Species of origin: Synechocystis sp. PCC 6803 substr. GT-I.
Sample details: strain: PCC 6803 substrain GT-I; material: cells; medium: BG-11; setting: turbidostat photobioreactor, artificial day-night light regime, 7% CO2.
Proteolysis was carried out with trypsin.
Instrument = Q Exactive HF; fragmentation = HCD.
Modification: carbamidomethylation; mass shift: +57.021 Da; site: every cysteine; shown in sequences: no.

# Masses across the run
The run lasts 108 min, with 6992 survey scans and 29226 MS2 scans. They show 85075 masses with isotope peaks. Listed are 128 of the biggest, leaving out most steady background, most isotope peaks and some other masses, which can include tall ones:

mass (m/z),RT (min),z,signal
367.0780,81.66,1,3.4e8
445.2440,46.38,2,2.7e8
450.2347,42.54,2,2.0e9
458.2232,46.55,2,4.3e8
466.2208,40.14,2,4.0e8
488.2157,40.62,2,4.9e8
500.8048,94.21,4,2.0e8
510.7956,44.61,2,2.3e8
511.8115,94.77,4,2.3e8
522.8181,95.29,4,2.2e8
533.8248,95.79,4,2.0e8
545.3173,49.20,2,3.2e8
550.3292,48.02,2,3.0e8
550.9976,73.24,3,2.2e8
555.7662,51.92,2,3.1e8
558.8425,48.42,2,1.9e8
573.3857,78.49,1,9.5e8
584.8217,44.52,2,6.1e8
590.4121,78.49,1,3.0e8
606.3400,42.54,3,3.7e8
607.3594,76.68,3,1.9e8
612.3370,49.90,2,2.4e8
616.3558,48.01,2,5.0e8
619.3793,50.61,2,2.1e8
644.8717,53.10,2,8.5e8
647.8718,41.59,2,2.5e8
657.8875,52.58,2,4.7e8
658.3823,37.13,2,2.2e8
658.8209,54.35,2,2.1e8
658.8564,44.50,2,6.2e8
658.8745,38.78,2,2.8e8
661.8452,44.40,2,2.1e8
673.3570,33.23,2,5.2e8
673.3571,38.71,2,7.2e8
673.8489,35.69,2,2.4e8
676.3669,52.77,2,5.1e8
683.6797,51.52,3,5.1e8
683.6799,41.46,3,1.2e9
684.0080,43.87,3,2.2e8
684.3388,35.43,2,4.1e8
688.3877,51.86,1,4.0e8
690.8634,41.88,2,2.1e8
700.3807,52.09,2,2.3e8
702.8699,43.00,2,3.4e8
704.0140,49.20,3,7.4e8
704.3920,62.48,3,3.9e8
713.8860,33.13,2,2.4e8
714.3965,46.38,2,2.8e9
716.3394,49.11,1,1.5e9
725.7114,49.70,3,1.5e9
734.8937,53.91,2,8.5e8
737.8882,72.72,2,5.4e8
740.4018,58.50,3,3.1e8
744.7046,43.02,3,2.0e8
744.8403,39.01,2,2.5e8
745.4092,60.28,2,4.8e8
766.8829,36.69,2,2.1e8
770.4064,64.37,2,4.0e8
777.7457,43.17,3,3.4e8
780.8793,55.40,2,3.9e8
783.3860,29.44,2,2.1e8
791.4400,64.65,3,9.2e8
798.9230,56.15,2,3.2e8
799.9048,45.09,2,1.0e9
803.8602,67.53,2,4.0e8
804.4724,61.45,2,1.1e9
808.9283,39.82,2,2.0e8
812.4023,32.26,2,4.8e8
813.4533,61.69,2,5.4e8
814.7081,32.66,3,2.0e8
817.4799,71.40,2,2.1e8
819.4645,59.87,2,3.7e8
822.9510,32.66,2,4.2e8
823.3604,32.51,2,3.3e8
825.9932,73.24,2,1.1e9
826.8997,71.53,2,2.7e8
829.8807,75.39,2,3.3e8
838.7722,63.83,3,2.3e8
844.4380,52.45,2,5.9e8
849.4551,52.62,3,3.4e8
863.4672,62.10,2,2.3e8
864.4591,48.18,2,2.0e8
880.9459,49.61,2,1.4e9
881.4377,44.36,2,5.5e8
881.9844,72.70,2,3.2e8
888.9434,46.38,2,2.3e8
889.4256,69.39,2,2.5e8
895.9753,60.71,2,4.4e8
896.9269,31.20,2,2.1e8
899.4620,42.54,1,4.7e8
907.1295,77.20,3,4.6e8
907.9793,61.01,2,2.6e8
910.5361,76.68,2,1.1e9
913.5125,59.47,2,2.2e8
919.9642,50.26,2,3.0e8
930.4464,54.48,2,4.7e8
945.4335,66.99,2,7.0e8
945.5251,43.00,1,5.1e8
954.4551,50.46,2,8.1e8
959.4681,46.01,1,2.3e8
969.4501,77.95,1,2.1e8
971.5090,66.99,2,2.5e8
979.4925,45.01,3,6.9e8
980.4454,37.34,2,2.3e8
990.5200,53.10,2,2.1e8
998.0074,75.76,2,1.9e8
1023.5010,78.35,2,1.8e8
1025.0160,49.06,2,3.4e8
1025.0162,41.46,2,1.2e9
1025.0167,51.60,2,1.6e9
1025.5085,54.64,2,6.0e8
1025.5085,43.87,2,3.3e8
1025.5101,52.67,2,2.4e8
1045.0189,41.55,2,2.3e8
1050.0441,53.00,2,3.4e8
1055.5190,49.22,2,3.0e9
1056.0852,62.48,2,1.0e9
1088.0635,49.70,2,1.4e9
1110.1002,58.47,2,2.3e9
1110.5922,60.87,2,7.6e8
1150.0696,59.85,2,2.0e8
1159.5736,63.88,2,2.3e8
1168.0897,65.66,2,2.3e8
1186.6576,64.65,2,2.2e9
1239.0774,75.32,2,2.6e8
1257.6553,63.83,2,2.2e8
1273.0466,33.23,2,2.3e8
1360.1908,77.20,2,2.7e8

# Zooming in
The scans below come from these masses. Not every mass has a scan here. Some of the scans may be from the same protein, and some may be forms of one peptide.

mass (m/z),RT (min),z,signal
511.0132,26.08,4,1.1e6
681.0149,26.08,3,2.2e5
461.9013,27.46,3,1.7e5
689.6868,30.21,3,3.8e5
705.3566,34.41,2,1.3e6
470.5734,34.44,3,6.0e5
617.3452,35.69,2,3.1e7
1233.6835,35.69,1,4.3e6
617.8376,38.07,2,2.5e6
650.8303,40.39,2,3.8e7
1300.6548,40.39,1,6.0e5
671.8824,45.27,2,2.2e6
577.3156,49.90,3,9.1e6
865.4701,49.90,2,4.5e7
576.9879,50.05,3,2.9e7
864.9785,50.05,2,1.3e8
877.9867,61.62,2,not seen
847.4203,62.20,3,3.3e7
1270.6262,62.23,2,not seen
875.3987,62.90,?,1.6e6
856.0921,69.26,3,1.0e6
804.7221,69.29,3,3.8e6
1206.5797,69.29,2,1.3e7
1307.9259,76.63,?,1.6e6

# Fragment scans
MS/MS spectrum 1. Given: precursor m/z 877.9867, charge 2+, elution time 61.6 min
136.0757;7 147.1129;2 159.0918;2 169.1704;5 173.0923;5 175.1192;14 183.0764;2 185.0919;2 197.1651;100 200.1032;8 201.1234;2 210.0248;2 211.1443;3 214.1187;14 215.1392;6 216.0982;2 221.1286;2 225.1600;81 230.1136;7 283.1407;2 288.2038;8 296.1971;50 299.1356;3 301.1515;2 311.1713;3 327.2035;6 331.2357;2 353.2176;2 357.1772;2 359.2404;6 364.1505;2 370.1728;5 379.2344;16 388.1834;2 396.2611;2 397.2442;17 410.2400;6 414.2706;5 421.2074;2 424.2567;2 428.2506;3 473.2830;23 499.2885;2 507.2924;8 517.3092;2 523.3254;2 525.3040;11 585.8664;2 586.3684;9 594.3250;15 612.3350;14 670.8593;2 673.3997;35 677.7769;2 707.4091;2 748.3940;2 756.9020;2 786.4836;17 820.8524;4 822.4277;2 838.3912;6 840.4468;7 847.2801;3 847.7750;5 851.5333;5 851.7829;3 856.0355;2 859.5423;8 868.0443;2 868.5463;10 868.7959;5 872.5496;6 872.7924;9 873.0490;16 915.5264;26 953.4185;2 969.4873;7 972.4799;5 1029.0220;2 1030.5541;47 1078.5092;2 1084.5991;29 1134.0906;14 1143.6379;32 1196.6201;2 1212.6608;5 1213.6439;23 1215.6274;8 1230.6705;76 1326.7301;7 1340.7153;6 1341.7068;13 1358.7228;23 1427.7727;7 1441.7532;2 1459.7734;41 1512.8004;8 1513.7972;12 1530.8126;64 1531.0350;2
Possible sequences: {"(+26.02)-VVATQSLDELSINAIR": "85%"}
Interpreted peaks: 175.1192 y1 +R, 288.2038 y2 +I, 359.2404 y3 +A, 473.2830 y4 +N, 586.3684 y5 +I, 673.3997 y6 +S, 786.4836 y7 +L, 915.5264 y8 +E, 1030.5541 y9 +D, 1143.6379 y10 +L, 1230.6705 y11 +S, 1358.7228 y12 +Q, 1459.7734 y13 +T, 1530.8126 y14 +A, 225.1600 b2 +(+26.02)-VV, 296.1971 b3 +A, 397.2442 b4 +T, 525.3040 b5 +Q, 612.3350 b6 +S, 840.4468 b8 +LD, 969.4873 b9 +E, 1212.6608 y11-H2O, 1213.6439 y11-NH3, 1340.7153 y12-H2O, 1341.7068 y12-NH3, 670.8593 y12-H2O++, 1441.7532 y13-H2O, 1512.8004 y14-H2O, 1513.7972 y14-NH3, 756.9020 y14-H2O++, 379.2344 b4-H2O, 507.2924 b5-H2O, 594.3250 b6-H2O, 707.4091 b7-H2O, 197.1651 a2, 173.0923 int. AT, 201.1234 int. SL, 216.0982 int. QS, 230.1136 int. TQ, 283.1407 int. ATQ-H2O, 301.1515 int. ATQ, 388.1834 int. ATQS, 428.2506 int. LSIN

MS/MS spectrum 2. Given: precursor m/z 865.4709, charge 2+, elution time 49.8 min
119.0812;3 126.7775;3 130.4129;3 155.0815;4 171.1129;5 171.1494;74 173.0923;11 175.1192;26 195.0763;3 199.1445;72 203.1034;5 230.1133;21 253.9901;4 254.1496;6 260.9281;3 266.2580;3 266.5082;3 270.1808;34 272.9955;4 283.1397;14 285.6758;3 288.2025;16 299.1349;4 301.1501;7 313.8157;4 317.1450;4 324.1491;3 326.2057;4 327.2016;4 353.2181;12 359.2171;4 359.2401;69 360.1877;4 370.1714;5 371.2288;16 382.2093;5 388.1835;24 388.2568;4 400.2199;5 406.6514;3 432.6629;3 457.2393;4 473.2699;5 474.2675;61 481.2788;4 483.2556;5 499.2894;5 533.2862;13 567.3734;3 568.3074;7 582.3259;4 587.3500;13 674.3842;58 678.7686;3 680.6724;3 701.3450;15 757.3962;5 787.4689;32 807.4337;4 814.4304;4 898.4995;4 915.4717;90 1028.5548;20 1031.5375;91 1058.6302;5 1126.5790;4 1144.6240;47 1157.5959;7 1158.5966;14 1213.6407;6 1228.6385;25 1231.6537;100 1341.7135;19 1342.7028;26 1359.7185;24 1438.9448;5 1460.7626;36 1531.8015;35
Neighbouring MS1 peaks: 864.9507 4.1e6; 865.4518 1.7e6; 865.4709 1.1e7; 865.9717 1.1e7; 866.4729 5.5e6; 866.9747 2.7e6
Against scan 1, this peptide measures about 25.03 Da lighter. Shared peaks include that scan's y1, y2 and y3.
Possible sequences: {"VVATQSLDELSIN(+0.98)AIR": "99%"}
Interpreted peaks: 175.1192 y1 +R, 288.2025 y2 +I, 359.2401 y3 +A, 474.2675 y4 +N(+0.98), 587.3500 y5 +I, 674.3842 y6 +S, 787.4689 y7 +L, 1031.5375 y9 +DE, 1144.6240 y10 +L, 1231.6537 y11 +S, 1359.7185 y12 +Q, 1460.7626 y13 +T, 1531.8015 y14 +A, 199.1445 b2 +VV, 270.1808 b3 +A, 371.2288 b4 +T, 499.2894 b5 +Q, 814.4304 b8 +SLD, 457.2393 y4-NH3, 898.4995 y8-H2O, 1213.6407 y11-H2O, 1341.7135 y12-H2O, 757.3962 y14-H2O++, 353.2181 b4-H2O, 481.2788 b5-H2O, 568.3074 b6-H2O, 171.1494 a2, 155.0815 int. AT-H2O, 171.1129 int. VA, 173.0923 int. AT, 230.1133 int. TQ, 283.1397 int. ATQ-H2O, 299.1349 int. TQS-H2O, 301.1501 int. ATQ, 317.1450 int. TQS, 388.1835 int. ATQS, 400.2199 int. VATQ

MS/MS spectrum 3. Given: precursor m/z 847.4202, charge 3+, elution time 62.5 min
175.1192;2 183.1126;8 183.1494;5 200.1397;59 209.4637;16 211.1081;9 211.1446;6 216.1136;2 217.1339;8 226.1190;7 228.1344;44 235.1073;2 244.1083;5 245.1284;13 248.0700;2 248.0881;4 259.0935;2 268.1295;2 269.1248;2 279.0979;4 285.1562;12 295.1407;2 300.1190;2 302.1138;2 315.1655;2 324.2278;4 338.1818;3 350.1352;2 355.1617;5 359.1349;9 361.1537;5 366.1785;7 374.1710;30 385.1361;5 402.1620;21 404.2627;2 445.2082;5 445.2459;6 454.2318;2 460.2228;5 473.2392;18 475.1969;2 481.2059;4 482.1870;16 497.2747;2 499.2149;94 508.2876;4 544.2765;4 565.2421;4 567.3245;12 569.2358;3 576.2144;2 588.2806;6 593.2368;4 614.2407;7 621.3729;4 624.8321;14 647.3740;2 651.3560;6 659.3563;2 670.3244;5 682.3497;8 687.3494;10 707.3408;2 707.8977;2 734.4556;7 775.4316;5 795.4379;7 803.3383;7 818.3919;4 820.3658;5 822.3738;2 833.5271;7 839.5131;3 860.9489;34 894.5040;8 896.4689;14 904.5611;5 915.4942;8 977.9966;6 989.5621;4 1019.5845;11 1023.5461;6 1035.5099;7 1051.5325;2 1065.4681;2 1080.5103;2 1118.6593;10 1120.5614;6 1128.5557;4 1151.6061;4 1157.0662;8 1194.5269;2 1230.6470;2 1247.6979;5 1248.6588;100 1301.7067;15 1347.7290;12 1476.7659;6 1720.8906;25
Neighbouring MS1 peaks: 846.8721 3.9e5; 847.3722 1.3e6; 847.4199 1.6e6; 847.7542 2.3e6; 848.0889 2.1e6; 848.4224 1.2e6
Possible sequences: {"NLGWDYAPFEVPQEVLDYTRK": "99%"}
Interpreted peaks: 404.2627 y3 +TRK, 567.3245 y4 +Y, 682.3497 y5 +D, 795.4379 y6 +L, 894.5040 y7 +V, 1023.5461 y8 +E, 1151.6061 y9 +Q, 1248.6588 y10 +P, 624.8321 y10++, 1347.7290 y11 +V, 1476.7659 y12 +E, 1720.8906 y14 +PF, 860.9489 y14++, 896.4689 y15++ +A, 977.9966 y16++ +Y, 1035.5099 y17++ +D, 1128.5557 y18++ +W, 1157.0662 y19++ +G, 228.1344 b2 +NL, 285.1562 b3 +G, 820.3658 b7, 1230.6470 y10-H2O, 211.1081 b2-NH3, 268.1295 b3-NH3, 569.2358 b5-NH3, 803.3383 b7-NH3, 200.1397 a2, 216.1136 int. GW-CO, 217.1339 int. PF-CO, 226.1190 int. PQ, 235.1073 int. YA, 244.1083 int. GW, 245.1284 int. PF, 279.0979 int. DY, 302.1138 int. WD, 350.1352 int. DYA, 355.1617 int. PQE, 359.1349 int. GWD, 374.1710 int. PFE, 445.2082 int. APFE, 454.2318 int. EVPQ, 473.2392 int. PFEV

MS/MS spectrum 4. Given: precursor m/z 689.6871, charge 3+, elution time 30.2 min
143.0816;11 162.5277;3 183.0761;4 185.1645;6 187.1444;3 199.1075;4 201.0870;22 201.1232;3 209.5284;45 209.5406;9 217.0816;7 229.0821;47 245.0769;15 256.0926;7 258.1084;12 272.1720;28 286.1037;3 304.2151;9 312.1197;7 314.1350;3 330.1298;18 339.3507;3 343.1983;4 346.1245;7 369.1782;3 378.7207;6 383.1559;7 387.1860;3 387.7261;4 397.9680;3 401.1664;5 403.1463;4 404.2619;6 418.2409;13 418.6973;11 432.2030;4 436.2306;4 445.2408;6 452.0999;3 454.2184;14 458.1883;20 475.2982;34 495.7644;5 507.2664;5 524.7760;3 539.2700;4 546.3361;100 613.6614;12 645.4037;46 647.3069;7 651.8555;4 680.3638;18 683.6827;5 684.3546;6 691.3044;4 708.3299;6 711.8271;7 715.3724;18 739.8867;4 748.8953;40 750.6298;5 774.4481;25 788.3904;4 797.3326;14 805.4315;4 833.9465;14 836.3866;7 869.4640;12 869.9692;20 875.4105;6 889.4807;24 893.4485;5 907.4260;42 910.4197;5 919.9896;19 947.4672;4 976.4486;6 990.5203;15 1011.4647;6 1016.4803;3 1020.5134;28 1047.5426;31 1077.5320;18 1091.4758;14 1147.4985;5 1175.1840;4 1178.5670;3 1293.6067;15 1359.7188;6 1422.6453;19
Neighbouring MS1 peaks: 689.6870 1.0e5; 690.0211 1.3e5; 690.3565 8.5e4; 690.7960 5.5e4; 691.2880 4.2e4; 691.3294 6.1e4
Possible sequences: {"(+26.02)-SDTAGIHGAALGTDEVAATRK": "80%"}
Interpreted peaks: 404.2619 y3 +TRK, 475.2982 y4 +A, 546.3361 y5 +A, 645.4037 y6 +V, 774.4481 y7 +E, 387.7261 y7++, 889.4807 y8 +D, 445.2408 y8++, 990.5203 y9 +T, 495.7644 y9++, 1047.5426 y10 +G, 651.8555 y13++ +AAL, 1359.7188 y14 +G, 680.3638 y14++, 748.8953 y15++ +H, 805.4315 y16++ +I, 833.9465 y17++ +G, 869.4640 y18++ +A, 919.9896 y19++ +T, 613.6614 y19+++, 229.0821 b2 +(+26.02)-SD, 330.1298 b3 +T, 401.1664 b4 +A, 458.1883 b5 +G, 708.3299 b7 +IH, 836.3866 b9 +GA, 418.6973 b9++, 907.4260 b10 +A, 454.2184 b10++, 1020.5134 b11 +L, 1077.5320 b12 +G, 539.2700 b12++, 1293.6067 b14 +TD, 647.3069 b14++, 1422.6453 b15 +E, 711.8271 b15++, 378.7207 y7-H2O++, 436.2306 y8-H2O++, 739.8867 y15-H2O++, 312.1197 b3-H2O, 383.1559 b4-H2O, 201.0870 a2, 683.6827 p-H2O+++, 143.0816 int. AA, 217.0816 int. DT, 245.0769 int. DE, 343.1983 int. TAGI, 346.1245 int. TDE, 387.1860 int. LGTD, 403.1463 int. GTDE, 869.9692 y18++ iso1

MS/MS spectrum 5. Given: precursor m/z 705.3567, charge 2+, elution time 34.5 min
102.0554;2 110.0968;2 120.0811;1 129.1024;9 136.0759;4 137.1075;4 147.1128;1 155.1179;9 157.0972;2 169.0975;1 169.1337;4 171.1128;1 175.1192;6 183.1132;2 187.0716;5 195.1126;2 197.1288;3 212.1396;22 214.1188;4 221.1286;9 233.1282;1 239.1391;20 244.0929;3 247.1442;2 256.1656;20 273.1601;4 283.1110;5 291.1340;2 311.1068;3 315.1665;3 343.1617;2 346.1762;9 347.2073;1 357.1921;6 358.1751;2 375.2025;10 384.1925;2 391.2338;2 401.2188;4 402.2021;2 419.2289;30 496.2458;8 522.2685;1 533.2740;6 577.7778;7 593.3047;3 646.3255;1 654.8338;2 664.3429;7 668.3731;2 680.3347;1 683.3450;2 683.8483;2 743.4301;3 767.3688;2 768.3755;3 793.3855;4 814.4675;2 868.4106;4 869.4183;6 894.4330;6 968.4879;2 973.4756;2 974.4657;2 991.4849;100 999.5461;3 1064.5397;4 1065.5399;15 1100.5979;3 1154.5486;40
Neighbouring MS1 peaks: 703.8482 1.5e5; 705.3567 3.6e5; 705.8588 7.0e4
Possible sequences: {"(+26.02)-TKYPTEAAAFER": "40%"}
Interpreted peaks: 175.1192 y1 +R, 522.2685 y4 +AFE, 593.3047 y5 +A, 664.3429 y6 +A, 793.3855 y7 +E, 894.4330 y8 +T, 991.4849 y9 +P, 496.2458 y9++, 1154.5486 y10 +Y, 577.7778 y10++, 256.1656 b2 +(+26.02)-TK, 419.2289 b3 +Y, 646.3255 y6-H2O, 973.4756 y9-H2O, 974.4657 y9-NH3, 239.1391 b2-NH3, 401.2188 b3-H2O, 402.2021 b3-NH3, 391.2338 a3, 214.1188 int. AAA, 343.1617 int. EAAA, 102.0554 imm(E), 120.0811 imm(F), 136.0759 imm(Y)

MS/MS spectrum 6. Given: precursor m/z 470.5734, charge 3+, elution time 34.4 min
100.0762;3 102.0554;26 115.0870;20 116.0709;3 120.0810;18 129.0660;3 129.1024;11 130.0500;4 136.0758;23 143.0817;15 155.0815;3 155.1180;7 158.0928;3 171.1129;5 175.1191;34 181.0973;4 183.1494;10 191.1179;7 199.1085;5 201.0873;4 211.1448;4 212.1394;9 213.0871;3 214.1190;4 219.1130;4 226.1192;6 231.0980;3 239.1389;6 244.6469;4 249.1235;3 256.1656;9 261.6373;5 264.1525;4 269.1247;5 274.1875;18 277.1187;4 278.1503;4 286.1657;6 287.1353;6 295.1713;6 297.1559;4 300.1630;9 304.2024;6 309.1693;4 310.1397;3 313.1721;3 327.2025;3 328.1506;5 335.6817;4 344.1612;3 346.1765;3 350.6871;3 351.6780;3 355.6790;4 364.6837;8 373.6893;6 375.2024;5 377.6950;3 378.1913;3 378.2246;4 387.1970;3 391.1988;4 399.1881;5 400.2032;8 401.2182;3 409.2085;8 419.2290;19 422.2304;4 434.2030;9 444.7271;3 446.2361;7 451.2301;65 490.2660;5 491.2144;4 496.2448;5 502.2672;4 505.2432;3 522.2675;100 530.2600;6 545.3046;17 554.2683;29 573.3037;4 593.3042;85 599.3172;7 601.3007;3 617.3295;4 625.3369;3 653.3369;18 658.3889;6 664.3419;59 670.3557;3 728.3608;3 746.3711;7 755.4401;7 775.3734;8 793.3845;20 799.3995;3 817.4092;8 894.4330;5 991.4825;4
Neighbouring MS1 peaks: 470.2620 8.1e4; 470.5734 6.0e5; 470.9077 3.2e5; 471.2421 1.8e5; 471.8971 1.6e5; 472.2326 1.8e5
Possible sequences: {"(+26.02)-TKYPTEAAAFER": "85%"}
Interpreted peaks: 175.1191 y1 +R, 451.2301 y3 +FE, 226.1192 y3++, 522.2675 y4 +A, 261.6373 y4++, 593.3042 y5 +A, 297.1559 y5++, 664.3419 y6 +A, 793.3845 y7 +E, 894.4330 y8 +T, 991.4825 y9 +P, 496.2448 y9++, 256.1656 b2 +(+26.02)-TK, 419.2290 b3 +Y, 617.3295 b5 +PT, 309.1693 b5++, 746.3711 b6 +E, 373.6893 b6++, 817.4092 b7 +A, 409.2085 b7++, 444.7271 b8++ +A, 158.0928 y1-NH3, 287.1353 y2-NH3, 434.2030 y3-NH3, 505.2432 y4-NH3, 775.3734 y7-H2O, 239.1389 b2-NH3, 401.2182 b3-H2O, 599.3172 b5-H2O, 300.1630 b5-H2O++, 728.3608 b6-H2O, 364.6837 b6-H2O++, 799.3995 b7-H2O, 400.2032 b7-H2O++, 100.0762 a1, 115.0870 int. AA-CO, 143.0817 int. AA, 171.1129 int. PT-CO, 181.0973 int. PT-H2O, 191.1179 int. AF-CO, 199.1085 int. PT, 201.0873 int. EA, 213.0871 int. TE-H2O, 214.1190 int. AAA, 219.1130 int. AF, 231.0980 int. TE, 249.1235 int. FE-CO, 277.1187 int. FE, 310.1397 int. PTE-H2O, 328.1506 int. PTE, 399.1881 int. PTEA, 490.2660 int. KYPT, 491.2144 int. YPTE, 102.0554 imm(E), 120.0810 imm(F), 136.0758 imm(Y)

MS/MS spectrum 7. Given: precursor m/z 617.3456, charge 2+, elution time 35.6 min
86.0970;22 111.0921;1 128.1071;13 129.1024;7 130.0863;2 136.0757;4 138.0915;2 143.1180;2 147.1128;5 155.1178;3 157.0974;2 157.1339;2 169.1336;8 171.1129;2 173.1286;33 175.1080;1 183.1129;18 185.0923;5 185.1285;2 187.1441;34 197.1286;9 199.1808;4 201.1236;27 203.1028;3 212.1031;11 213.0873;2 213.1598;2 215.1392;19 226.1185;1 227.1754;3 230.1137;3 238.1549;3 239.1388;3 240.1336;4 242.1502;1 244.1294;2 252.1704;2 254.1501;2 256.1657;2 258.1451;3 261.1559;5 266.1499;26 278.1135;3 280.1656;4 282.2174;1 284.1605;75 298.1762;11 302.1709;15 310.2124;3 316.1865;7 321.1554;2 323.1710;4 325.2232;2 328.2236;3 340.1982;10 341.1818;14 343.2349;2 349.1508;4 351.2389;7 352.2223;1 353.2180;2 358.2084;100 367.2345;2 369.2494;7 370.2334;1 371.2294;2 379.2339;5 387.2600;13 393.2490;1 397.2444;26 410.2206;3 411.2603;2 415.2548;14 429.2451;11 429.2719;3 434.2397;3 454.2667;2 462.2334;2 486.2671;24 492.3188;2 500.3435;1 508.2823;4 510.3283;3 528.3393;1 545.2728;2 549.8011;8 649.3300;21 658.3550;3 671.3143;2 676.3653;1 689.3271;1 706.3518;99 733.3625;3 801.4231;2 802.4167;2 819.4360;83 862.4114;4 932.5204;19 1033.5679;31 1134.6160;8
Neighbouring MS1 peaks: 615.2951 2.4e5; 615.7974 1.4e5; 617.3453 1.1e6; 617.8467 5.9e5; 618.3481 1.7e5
Possible sequences: {"VTTIIGYGAPNK": "99%"}
Interpreted peaks: 147.1128 y1 +K, 261.1559 y2 +N, 358.2084 y3 +P, 429.2451 y4 +A, 486.2671 y5 +G, 649.3300 y6 +Y, 706.3518 y7 +G, 819.4360 y8 +I, 410.2206 y8++, 932.5204 y9 +I, 1033.5679 y10 +T, 1134.6160 y11 +T, 201.1236 b2 +VT, 302.1709 b3 +T, 415.2548 b4 +I, 528.3393 b5 +I, 129.1024 y1-H2O, 130.0863 y1-NH3, 244.1294 y2-NH3, 340.1982 y3-H2O, 341.1818 y3-NH3, 689.3271 y7-NH3, 802.4167 y8-NH3, 508.2823 y10-H2O++, 183.1129 b2-H2O, 284.1605 b3-H2O, 397.2444 b4-H2O, 510.3283 b5-H2O, 173.1286 a2, 387.2600 a4, 500.3435 a5, 143.1180 int. IG-CO, 171.1129 int. IG, 175.1080 int. TT-CO, 185.0923 int. TT-H2O, 187.1441 int. TI-CO, 197.1286 int. TI-H2O, 199.1808 int. II-CO, 203.1028 int. TT, 212.1031 int. PN, 215.1392 int. TI, 226.1185 int. GAP, 227.1754 int. II, 278.1135 int. GYG, 298.1762 int. TTI-H2O, 310.2124 int. TII-H2O, 316.1865 int. TTI, 328.2236 int. TII, 349.1508 int. GYGA, 429.2719 int. TTII, 86.0970 imm(L/I), 136.0757 imm(Y)
Probable second peptide in the scan: VGTLEDPQFAR (2+), giving 157.0974 b2, 258.1451 b3, 371.2294 b4, 733.3625 y6, 862.4114 y7

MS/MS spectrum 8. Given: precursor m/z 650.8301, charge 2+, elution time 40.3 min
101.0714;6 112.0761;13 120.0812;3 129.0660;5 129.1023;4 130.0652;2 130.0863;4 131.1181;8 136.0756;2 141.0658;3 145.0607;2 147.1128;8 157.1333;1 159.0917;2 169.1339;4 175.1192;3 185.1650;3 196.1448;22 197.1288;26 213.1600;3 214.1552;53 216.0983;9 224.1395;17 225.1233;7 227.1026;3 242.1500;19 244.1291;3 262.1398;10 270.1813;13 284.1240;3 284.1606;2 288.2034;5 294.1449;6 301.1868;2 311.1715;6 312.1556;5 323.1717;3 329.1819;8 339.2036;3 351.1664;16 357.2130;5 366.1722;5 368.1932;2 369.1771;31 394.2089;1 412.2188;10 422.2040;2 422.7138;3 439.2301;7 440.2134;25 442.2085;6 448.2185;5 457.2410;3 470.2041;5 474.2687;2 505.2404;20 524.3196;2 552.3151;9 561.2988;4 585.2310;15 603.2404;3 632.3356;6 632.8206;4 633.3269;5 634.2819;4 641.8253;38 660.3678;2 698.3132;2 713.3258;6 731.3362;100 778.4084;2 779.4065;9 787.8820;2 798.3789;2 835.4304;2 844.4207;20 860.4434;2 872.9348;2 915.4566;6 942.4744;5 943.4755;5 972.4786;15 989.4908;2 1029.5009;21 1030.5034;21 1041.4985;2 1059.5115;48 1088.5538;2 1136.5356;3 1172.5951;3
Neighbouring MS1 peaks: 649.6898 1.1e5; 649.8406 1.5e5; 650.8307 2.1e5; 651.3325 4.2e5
Possible sequences: {"QLSGALPEGWDK": "99%"}
Interpreted peaks: 147.1128 y1 +K, 262.1398 y2 +D, 448.2185 y3 +W, 505.2404 y4 +G, 634.2819 y5 +E, 731.3362 y6 +P, 366.1722 y6++, 844.4207 y7 +L, 422.7138 y7++, 915.4566 y8 +A, 972.4786 y9 +G, 1059.5115 y10 +S, 1172.5951 y11 +L, 242.1500 b2 +QL, 329.1819 b3 +S, 457.2410 b5 +GA, 129.1023 y1-H2O, 130.0863 y1-NH3, 244.1291 y2-H2O, 713.3258 y6-H2O, 1041.4985 y10-H2O, 224.1395 b2-H2O, 225.1233 b2-NH3, 311.1715 b3-H2O, 312.1556 b3-NH3, 368.1932 b4-H2O, 369.1771 b4-NH3, 439.2301 b5-H2O, 440.2134 b5-NH3, 552.3151 b6-H2O, 778.4084 b8-H2O, 835.4304 b9-H2O, 1136.5356 b11-H2O, 101.0714 a1, 214.1552 a2, 301.1868 a3, 641.8253 p-H2O++, 129.0660 int. GA, 145.0607 int. SG, 216.0983 int. SGA, 227.1026 int. PE, 284.1240 int. PEG, 339.2036 int. GALP, 470.2041 int. PEGW, 585.2310 int. PEGWD, 159.0917 imm(W)

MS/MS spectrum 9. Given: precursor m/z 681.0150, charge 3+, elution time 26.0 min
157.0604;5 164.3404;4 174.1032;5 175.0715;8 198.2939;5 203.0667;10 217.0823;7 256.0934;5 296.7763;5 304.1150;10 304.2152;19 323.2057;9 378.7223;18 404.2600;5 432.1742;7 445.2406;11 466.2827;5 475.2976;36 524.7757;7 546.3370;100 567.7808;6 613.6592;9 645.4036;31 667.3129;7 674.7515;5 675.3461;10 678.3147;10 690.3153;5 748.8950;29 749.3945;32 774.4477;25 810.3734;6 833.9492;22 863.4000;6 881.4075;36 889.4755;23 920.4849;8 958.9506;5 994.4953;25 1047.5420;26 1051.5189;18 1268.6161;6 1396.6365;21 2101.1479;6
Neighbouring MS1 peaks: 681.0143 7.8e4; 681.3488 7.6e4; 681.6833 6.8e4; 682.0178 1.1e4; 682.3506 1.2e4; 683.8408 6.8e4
Possible sequences: {"SDTAGIHGAALGTDEVAATRK": "99%"}
Interpreted peaks: 404.2600 y3 +TRK, 475.2976 y4 +A, 546.3370 y5 +A, 645.4036 y6 +V, 323.2057 y6++, 774.4477 y7 +E, 889.4755 y8 +D, 445.2406 y8++, 1047.5420 y10 +GT, 748.8950 y15++, 833.9492 y17++ +GI, 613.6592 y19+++ +TA, 203.0667 b2 +SD, 304.1150 b3 +T, 432.1742 b5 +AG, 810.3734 b9, 881.4075 b10 +A, 994.4953 b11 +L, 1051.5189 b12 +G, 1396.6365 b15 +TDE, 378.7223 y7-H2O++, 863.4000 b10-H2O, 567.7808 b13-H2O++, 175.0715 a2, 675.3461 p-NH3+++, 217.0823 int. DT, 749.3945 y15++ iso1

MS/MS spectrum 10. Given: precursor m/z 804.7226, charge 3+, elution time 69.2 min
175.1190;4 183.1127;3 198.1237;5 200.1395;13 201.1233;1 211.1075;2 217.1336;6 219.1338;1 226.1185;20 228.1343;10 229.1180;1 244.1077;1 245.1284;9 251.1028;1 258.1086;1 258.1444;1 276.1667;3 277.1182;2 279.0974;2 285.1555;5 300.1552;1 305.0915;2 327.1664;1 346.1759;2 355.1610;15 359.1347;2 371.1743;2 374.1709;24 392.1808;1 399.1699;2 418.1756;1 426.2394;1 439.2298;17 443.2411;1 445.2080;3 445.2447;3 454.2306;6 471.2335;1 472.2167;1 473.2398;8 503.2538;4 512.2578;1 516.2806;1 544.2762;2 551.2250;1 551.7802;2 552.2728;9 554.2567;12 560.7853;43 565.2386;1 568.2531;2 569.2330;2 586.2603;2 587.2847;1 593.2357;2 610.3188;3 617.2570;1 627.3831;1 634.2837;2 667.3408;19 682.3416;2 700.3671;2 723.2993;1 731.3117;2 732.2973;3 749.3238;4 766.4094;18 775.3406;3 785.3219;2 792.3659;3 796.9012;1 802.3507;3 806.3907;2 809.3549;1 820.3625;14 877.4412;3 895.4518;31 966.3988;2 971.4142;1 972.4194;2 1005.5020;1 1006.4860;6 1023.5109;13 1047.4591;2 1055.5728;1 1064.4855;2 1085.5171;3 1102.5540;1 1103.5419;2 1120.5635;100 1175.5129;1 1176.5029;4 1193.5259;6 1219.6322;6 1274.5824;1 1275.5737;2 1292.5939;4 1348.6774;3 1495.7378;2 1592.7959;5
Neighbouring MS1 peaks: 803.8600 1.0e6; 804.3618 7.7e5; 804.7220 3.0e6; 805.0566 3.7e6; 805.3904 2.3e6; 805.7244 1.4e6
Compared with scan 3, the neutral mass is about 128.09 Da lighter. Recurring here: scan 3's b2, b3 and b7. Shifted by that mass: that scan's y3 to 276.1667 (y2 here), y4 to 439.2298 (y3 here), y5 to 554.2567 (y4 here), y6 to 667.3408 (y5 here), y7 to 766.4094 (y6 here).
Possible sequences: {"NLGWDYAPFEVPQEVLDYTR": "99%"}
Interpreted peaks: 175.1190 y1 +R, 276.1667 y2 +T, 439.2298 y3 +Y, 554.2567 y4 +D, 667.3408 y5 +L, 766.4094 y6 +V, 895.4518 y7 +E, 1023.5109 y8 +Q, 512.2578 y8++, 1120.5635 y9 +P, 560.7853 y9++, 1219.6322 y10 +V, 610.3188 y10++, 1348.6774 y11 +E, 1495.7378 y12 +F, 1592.7959 y13 +P, 796.9012 y13++, 228.1343 b2 +NL, 285.1555 b3 +G, 471.2335 b4 +W, 586.2603 b5 +D, 749.3238 b6 +Y, 820.3625 b7 +A, 1064.4855 b9 +PF, 1193.5259 b10 +E, 1292.5939 b11 +V, 877.4412 y7-H2O, 1005.5020 y8-H2O, 1006.4860 y8-NH3, 503.2538 y8-H2O++, 1102.5540 y9-H2O, 1103.5419 y9-NH3, 551.7802 y9-H2O++, 552.2728 y9-NH3++, 211.1075 b2-NH3, 568.2531 b5-H2O, 569.2330 b5-NH3, 731.3117 b6-H2O, 732.2973 b6-NH3, 802.3507 b7-H2O, 1047.4591 b9-NH3, 1175.5129 b10-H2O, 1176.5029 b10-NH3, 1274.5824 b11-H2O, 1275.5737 b11-NH3, 200.1395 a2, 443.2411 a4, 792.3659 a7, 198.1237 int. PQ-CO, 201.1233 int. EV-CO, 217.1336 int. PF-CO, 226.1185 int. PQ, 229.1180 int. EV, 244.1077 int. GW, 245.1284 int. PF, 251.1028 int. DY-CO, 258.1086 int. QE, 277.1182 int. FE, 279.0974 int. DY, 355.1610 int. PQE, 359.1347 int. GWD, 374.1709 int. PFE, 392.1808 int. LDY, 445.2080 int. APFE, 454.2306 int. EVPQ, 472.2167 int. LGWD, 473.2398 int. PFEV, 682.3416 int. PQEVLD

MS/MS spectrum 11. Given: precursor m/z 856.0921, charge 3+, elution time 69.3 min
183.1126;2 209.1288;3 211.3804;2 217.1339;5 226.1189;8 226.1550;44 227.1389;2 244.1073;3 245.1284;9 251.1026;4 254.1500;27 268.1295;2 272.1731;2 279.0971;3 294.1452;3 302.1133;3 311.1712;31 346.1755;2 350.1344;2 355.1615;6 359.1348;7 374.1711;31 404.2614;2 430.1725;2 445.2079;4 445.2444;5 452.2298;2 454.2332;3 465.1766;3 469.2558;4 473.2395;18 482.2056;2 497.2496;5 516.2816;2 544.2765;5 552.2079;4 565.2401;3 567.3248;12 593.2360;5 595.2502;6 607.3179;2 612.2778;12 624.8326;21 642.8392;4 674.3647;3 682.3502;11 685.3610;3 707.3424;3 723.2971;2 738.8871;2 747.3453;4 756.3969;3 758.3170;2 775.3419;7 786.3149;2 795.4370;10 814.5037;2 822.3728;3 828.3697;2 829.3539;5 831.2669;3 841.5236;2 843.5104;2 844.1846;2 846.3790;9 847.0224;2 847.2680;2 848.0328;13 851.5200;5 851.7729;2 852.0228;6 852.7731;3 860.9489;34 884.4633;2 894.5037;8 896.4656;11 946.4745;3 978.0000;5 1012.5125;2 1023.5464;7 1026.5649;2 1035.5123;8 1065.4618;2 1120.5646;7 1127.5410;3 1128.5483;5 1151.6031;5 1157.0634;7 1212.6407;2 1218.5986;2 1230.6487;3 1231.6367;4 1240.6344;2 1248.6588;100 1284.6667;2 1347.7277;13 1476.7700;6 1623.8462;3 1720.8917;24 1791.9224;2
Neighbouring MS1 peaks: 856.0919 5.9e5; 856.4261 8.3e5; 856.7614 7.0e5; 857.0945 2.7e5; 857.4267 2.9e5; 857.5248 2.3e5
Compared with scan 3, this peptide measures about 26.02 Da heavier. Recurring here: scan 3's y12, y14, y14++, y15++, y16++, y17++, y18++ and y19++. Moved by the same mass: that scan's b2 to 254.1500, b3 to 311.1712, b7 to 846.3790.
Possible sequences: {"(+26.02)-NLGWDYAPFEVPQEVLDYTRK": "85%"}
Interpreted peaks: 404.2614 y3 +TRK, 567.3248 y4 +Y, 682.3502 y5 +D, 795.4370 y6 +L, 894.5037 y7 +V, 1023.5464 y8 +E, 1151.6031 y9 +Q, 1248.6588 y10 +P, 624.8326 y10++, 1347.7277 y11 +V, 674.3647 y11++, 1476.7700 y12 +E, 738.8871 y12++, 1623.8462 y13 +F, 1720.8917 y14 +P, 860.9489 y14++, 1791.9224 y15 +A, 896.4656 y15++, 978.0000 y16++ +Y, 1035.5123 y17++ +D, 1128.5483 y18++ +W, 1157.0634 y19++ +G, 254.1500 b2 +(+26.02)-NL, 311.1712 b3 +G, 497.2496 b4 +W, 612.2778 b5 +D, 775.3419 b6 +Y, 846.3790 b7 +A, 1230.6487 y10-H2O, 1231.6367 y10-NH3, 294.1452 b3-NH3, 595.2502 b5-NH3, 758.3170 b6-NH3, 828.3697 b7-H2O, 829.3539 b7-NH3, 226.1550 a2, 469.2558 a4, 747.3453 a6, 217.1339 int. PF-CO, 226.1189 int. PQ, 244.1073 int. GW, 245.1284 int. PF, 251.1026 int. DY-CO, 279.0971 int. DY, 302.1133 int. WD, 350.1344 int. DYA, 355.1615 int. PQE, 359.1348 int. GWD, 374.1711 int. PFE, 445.2079 int. APFE, 454.2332 int. EVPQ, 465.1766 int. WDY, 473.2395 int. PFEV

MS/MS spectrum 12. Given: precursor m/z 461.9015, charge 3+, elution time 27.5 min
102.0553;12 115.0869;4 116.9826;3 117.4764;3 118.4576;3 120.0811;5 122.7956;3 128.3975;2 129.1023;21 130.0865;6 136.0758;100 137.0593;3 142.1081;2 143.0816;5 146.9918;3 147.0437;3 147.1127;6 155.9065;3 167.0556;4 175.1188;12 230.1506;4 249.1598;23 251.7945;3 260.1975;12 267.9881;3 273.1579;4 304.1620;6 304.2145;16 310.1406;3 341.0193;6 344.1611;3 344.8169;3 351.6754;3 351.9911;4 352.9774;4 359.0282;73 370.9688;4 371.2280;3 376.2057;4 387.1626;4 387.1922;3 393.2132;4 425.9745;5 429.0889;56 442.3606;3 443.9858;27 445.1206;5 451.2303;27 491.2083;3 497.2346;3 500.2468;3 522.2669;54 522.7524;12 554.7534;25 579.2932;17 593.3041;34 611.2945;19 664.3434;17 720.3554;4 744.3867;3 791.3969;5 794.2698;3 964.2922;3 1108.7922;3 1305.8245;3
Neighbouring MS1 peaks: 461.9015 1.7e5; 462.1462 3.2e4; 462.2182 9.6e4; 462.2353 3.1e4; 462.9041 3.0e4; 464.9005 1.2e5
Compared with scan 6, the neutral mass is about 26.02 Da lighter. Shared peaks include that scan's y1, y3, y4, y5 and y6. Moved by the same mass: scan 6's b2 to 230.1506, b3 to 393.2132, b6 to 720.3554, b7 to 791.3969.
Possible sequences: {"TKYPTEAAAFER": "99%"}
Interpreted peaks: 175.1188 y1 +R, 304.1620 y2 +E, 451.2303 y3 +F, 522.2669 y4 +A, 593.3041 y5 +A, 664.3434 y6 +A, 230.1506 b2 +TK, 393.2132 b3 +Y, 720.3554 b6 +PTE, 791.3969 b7 +A, 351.6754 b6-H2O++, 387.1922 b7-H2O++, 102.0553 imm(E), 120.0811 imm(F), 136.0758 imm(Y)

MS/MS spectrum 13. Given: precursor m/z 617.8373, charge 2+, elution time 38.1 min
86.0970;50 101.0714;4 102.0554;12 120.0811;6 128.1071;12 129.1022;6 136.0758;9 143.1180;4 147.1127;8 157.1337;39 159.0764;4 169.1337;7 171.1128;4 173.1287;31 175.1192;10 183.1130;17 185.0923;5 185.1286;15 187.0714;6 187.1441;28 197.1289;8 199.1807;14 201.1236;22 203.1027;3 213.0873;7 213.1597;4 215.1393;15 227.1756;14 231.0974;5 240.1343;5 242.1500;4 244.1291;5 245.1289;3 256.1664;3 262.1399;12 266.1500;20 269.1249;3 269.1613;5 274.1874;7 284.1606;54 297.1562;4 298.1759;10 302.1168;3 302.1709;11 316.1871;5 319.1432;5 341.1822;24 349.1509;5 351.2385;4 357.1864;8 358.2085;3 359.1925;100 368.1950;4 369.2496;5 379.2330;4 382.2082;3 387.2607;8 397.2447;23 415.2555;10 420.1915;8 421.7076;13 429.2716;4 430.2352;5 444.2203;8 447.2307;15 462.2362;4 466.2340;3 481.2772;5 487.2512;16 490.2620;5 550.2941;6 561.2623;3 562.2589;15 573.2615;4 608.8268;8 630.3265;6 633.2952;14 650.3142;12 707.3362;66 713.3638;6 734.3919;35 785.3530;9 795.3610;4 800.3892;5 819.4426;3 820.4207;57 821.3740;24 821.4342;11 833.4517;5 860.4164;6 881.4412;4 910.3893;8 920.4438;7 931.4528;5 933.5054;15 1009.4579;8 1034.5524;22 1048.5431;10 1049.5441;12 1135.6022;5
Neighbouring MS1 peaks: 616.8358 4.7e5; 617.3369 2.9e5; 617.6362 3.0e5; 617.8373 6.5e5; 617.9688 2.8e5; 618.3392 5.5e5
Relative to scan 7, the neutral mass is about 0.98 Da heavier. Shared peaks include that scan's b2, b3, b4 and y1. Shifted by that mass: scan 7's y2 to 262.1399, y3 to 359.1925, y5 to 487.2512, y6 to 650.3142, y7 to 707.3362.
Possible sequences: {"VTTIIGYGAPN(+0.98)K": "99%"}
Interpreted peaks: 147.1127 y1 +K, 262.1399 y2 +N(+0.98), 359.1925 y3 +P, 487.2512 y5 +GA, 650.3142 y6 +Y, 707.3362 y7 +G, 820.4207 y8 +I, 933.5054 y9 +I, 1034.5524 y10 +T, 1135.6022 y11 +T, 201.1236 b2 +VT, 302.1709 b3 +T, 415.2555 b4 +I, 129.1022 y1-H2O, 244.1291 y2-H2O, 341.1822 y3-H2O, 183.1130 b2-H2O, 284.1606 b3-H2O, 397.2447 b4-H2O, 173.1287 a2, 387.2607 a4, 608.8268 p-H2O++, 143.1180 int. IG-CO, 171.1128 int. IG, 185.0923 int. PN(+0.98)-CO, 187.1441 int. TI-CO, 197.1289 int. TI-H2O, 199.1807 int. II-CO, 203.1027 int. TT, 213.0873 int. PN(+0.98), 215.1393 int. TI, 227.1756 int. II, 298.1759 int. TTI-H2O, 316.1871 int. TTI, 349.1509 int. GYGA, 429.2716 int. TTII, 86.0970 imm(L/I), 136.0758 imm(Y)

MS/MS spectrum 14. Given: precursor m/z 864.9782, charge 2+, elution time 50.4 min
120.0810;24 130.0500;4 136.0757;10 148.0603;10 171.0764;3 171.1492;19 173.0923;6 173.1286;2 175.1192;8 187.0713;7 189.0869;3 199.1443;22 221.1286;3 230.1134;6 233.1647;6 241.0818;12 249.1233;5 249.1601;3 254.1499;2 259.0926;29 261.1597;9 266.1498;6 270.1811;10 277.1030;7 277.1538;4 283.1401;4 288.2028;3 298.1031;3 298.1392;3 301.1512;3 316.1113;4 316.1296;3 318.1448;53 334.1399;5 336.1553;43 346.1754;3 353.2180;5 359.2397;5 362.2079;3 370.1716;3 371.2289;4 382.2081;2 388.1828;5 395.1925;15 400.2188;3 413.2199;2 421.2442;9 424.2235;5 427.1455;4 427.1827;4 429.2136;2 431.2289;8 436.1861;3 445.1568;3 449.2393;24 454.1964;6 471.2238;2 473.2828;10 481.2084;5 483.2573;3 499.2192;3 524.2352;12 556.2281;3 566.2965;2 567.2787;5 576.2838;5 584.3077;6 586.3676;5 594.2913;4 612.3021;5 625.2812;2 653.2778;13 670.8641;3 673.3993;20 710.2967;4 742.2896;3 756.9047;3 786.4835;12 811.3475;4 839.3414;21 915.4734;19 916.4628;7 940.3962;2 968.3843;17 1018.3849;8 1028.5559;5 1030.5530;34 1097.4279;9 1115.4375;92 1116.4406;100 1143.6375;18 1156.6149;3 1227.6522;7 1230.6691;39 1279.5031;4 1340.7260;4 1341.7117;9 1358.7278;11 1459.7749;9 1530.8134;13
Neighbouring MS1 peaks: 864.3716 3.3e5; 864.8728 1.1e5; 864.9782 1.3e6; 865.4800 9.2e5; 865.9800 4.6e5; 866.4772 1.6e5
Compared with scan 2, the neutral mass is about 0.99 Da lighter. Shared peaks include scan 2's b2, b3, b4, y1, y2 and y3. Moved by the same mass: scan 2's y4 to 473.2828, y5 to 586.3676, y6 to 673.3993, y7 to 786.4835, y9 to 1030.5530.
Possible sequences: {"VVATQSLDELSINAIR": "99%"}
Interpreted peaks: 175.1192 y1 +R, 288.2028 y2 +I, 359.2397 y3 +A, 473.2828 y4 +N, 586.3676 y5 +I, 673.3993 y6 +S, 786.4835 y7 +L, 1030.5530 y9 +DE, 1143.6375 y10 +L, 1230.6691 y11 +S, 1358.7278 y12 +Q, 1459.7749 y13 +T, 1530.8134 y14 +A, 199.1443 b2 +VV, 270.1811 b3 +A, 371.2289 b4 +T, 1340.7260 y12-H2O, 1341.7117 y12-NH3, 670.8641 y12-H2O++, 756.9047 y14-H2O++, 353.2180 b4-H2O, 171.1492 a2, 283.1401 int. ATQ-H2O, 301.1512 int. ATQ, 388.1828 int. ATQS, 400.2188 int. VATQ
Probable second peptide in the scan: STFLYPPAEEEGEEE (2+), giving 148.0603 y1, 189.0869 b2, 277.1030 y2, 336.1553 b3, 449.2393 b4, 612.3021 b5, 1018.3849 y9, 1115.4375 y10

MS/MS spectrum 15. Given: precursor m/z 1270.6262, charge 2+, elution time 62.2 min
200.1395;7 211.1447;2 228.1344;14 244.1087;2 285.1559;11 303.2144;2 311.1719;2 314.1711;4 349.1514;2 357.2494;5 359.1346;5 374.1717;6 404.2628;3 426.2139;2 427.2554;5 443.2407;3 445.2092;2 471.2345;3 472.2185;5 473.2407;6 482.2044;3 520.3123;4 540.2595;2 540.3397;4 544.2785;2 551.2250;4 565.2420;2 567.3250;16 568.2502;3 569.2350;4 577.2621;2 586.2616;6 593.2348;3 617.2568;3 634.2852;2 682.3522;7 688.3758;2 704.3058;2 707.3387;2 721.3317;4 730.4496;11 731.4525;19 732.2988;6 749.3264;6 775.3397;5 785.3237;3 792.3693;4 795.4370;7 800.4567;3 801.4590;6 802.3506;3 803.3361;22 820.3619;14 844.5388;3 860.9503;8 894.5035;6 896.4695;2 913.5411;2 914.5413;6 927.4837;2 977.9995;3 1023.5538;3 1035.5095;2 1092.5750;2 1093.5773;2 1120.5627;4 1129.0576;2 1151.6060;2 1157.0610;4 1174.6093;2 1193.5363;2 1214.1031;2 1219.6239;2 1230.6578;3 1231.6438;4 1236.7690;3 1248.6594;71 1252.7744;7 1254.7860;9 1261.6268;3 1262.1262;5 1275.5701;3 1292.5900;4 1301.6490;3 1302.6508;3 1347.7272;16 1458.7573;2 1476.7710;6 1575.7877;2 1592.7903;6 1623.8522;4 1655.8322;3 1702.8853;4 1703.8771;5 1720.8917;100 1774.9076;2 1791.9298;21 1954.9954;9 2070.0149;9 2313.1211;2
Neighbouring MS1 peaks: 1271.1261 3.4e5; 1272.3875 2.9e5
Same neutral mass as scan 3, at another charge and at about the same time. The peaks in common include that scan's y11, y12, y14, y14++, y15++, y16++, y17++ and y19++.
Possible sequences: {"NLGWDYAPFEVPQEVLDYTRK": "99%"}
Interpreted peaks: 303.2144 y2 +RK, 404.2628 y3 +T, 567.3250 y4 +Y, 682.3522 y5 +D, 795.4370 y6 +L, 894.5035 y7 +V, 1023.5538 y8 +E, 1151.6060 y9 +Q, 1248.6594 y10 +P, 1347.7272 y11 +V, 1476.7710 y12 +E, 1623.8522 y13 +F, 1720.8917 y14 +P, 860.9503 y14++, 1791.9298 y15 +A, 896.4695 y15++, 1954.9954 y16 +Y, 977.9995 y16++, 2070.0149 y17 +D, 1035.5095 y17++, 2313.1211 y19 +GW, 1157.0610 y19++, 228.1344 b2 +NL, 285.1559 b3 +G, 471.2345 b4 +W, 586.2616 b5 +D, 749.3264 b6 +Y, 820.3619 b7 +A, 1193.5363 b10 +PFE, 1292.5900 b11 +V, 1230.6578 y10-H2O, 1231.6438 y10-NH3, 1458.7573 y12-H2O, 1702.8853 y14-H2O, 1703.8771 y14-NH3, 1774.9076 y15-NH3, 568.2502 b5-H2O, 569.2350 b5-NH3, 732.2988 b6-NH3, 802.3506 b7-H2O, 803.3361 b7-NH3, 1275.5701 b11-NH3, 200.1395 a2, 443.2407 a4, 721.3317 a6, 792.3693 a7, 1261.6268 p-H2O++, 244.1087 int. GW, 359.1346 int. GWD, 374.1717 int. PFE, 445.2092 int. APFE, 472.2185 int. LGWD, 473.2407 int. PFEV, 1262.1262 p-H2O++ iso1

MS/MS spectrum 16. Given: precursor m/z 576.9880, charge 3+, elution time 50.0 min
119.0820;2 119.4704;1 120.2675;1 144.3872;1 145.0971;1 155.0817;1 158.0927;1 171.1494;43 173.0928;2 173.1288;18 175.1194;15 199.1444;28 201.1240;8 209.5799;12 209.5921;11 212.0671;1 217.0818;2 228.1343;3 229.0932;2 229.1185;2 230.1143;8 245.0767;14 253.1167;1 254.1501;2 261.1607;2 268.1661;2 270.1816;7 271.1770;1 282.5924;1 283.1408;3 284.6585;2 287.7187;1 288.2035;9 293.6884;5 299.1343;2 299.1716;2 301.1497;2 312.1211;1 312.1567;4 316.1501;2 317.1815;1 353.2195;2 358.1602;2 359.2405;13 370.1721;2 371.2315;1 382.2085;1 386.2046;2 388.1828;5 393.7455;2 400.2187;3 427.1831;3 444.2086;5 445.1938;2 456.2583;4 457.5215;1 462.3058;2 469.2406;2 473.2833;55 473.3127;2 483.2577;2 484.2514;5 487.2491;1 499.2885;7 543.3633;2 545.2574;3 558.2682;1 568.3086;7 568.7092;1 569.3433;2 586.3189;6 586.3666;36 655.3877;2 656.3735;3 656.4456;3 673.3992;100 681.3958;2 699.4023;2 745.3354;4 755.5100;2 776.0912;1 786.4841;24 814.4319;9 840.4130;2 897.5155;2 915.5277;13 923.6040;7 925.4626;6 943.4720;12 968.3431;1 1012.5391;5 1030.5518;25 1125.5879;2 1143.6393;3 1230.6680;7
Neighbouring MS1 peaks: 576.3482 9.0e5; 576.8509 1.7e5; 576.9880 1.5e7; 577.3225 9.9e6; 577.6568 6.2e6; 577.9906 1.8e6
The same neutral mass as scan 14, in a different charge state and at about the same time. Shared peaks include that scan's y3, y4, y5, y6, y7, y9, y10 and y11.
Possible sequences: {"VVATQSLDELSINAIR": "99%"}
Interpreted peaks: 175.1194 y1 +R, 288.2035 y2 +I, 359.2405 y3 +A, 473.2833 y4 +N, 586.3666 y5 +I, 293.6884 y5++, 673.3992 y6 +S, 786.4841 y7 +L, 393.7455 y7++, 915.5277 y8 +E, 1030.5518 y9 +D, 1143.6393 y10 +L, 1230.6680 y11 +S, 199.1444 b2 +VV, 270.1816 b3 +A, 371.2315 b4 +T, 499.2885 b5 +Q, 586.3189 b6 +S, 699.4023 b7 +L, 814.4319 b8 +D, 943.4720 b9 +E, 158.0927 y1-NH3, 271.1770 y2-NH3, 456.2583 y4-NH3, 569.3433 y5-NH3, 655.3877 y6-H2O, 656.3735 y6-NH3, 897.5155 y8-H2O, 1012.5391 y9-H2O, 353.2195 b4-H2O, 568.3086 b6-H2O, 681.3958 b7-H2O, 925.4626 b9-H2O, 1125.5879 b11-H2O, 171.1494 a2, 145.0971 int. AT-CO, 155.0817 int. AT-H2O, 173.0928 int. AT, 173.1288 int. SL-CO, 201.1240 int. SL, 217.0818 int. DE-CO, 228.1343 int. IN, 229.1185 int. LD, 230.1143 int. TQ, 245.0767 int. DE, 283.1408 int. ATQ-H2O, 299.1716 int. INA, 301.1497 int. ATQ, 316.1501 int. SLD, 358.1602 int. LDE, 386.2046 int. SINA, 388.1828 int. ATQS, 400.2187 int. VATQ, 444.2086 int. QSLD, 445.1938 int. SLDE

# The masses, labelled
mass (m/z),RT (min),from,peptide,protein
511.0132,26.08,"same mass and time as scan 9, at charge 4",SDTAGIHGAALGTDEVAATRK,tktA
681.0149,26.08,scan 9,SDTAGIHGAALGTDEVAATRK,tktA
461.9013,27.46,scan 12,TKYPTEAAAFER,tktA
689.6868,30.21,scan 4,(+26.02)-SDTAGIHGAALGTDEVAATRK (uncertain),"tktA, if the peptide is right"
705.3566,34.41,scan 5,(+26.02)-TKYPTEAAAFER (only a guess),"tktA, if the peptide is right"
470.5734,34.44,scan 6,(+26.02)-TKYPTEAAAFER,tktA
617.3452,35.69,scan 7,VTTIIGYGAPNK,tktA
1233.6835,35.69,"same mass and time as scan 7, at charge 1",VTTIIGYGAPNK,tktA
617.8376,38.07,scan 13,VTTIIGYGAPN(+0.98)K,tktA
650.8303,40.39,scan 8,QLSGALPEGWDK,tktA
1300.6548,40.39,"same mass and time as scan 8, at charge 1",QLSGALPEGWDK,tktA
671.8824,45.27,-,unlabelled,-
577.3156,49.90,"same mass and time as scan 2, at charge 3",VVATQSLDELSIN(+0.98)AIR,tktA
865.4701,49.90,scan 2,VVATQSLDELSIN(+0.98)AIR,tktA
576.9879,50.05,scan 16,VVATQSLDELSINAIR,tktA
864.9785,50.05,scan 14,VVATQSLDELSINAIR,tktA
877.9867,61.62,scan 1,(+26.02)-VVATQSLDELSINAIR,tktA
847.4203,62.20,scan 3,NLGWDYAPFEVPQEVLDYTRK,tktA
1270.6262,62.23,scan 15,NLGWDYAPFEVPQEVLDYTRK,tktA
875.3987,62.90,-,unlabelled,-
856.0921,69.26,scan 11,(+26.02)-NLGWDYAPFEVPQEVLDYTRK,tktA
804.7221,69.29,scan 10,NLGWDYAPFEVPQEVLDYTR,tktA
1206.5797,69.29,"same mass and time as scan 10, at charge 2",NLGWDYAPFEVPQEVLDYTR,tktA
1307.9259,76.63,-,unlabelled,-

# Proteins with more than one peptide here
- Scans 1, 2, 3, 6, 7, 8, 9, 10, 11, 12, 13, 14, 15 and 16: 7 peptides of Transketolase (tktA, P73282). These scans cover residues 2-17, 250-303 and 324-347 of its 670 residues. Scans 4 and 5 may belong here too.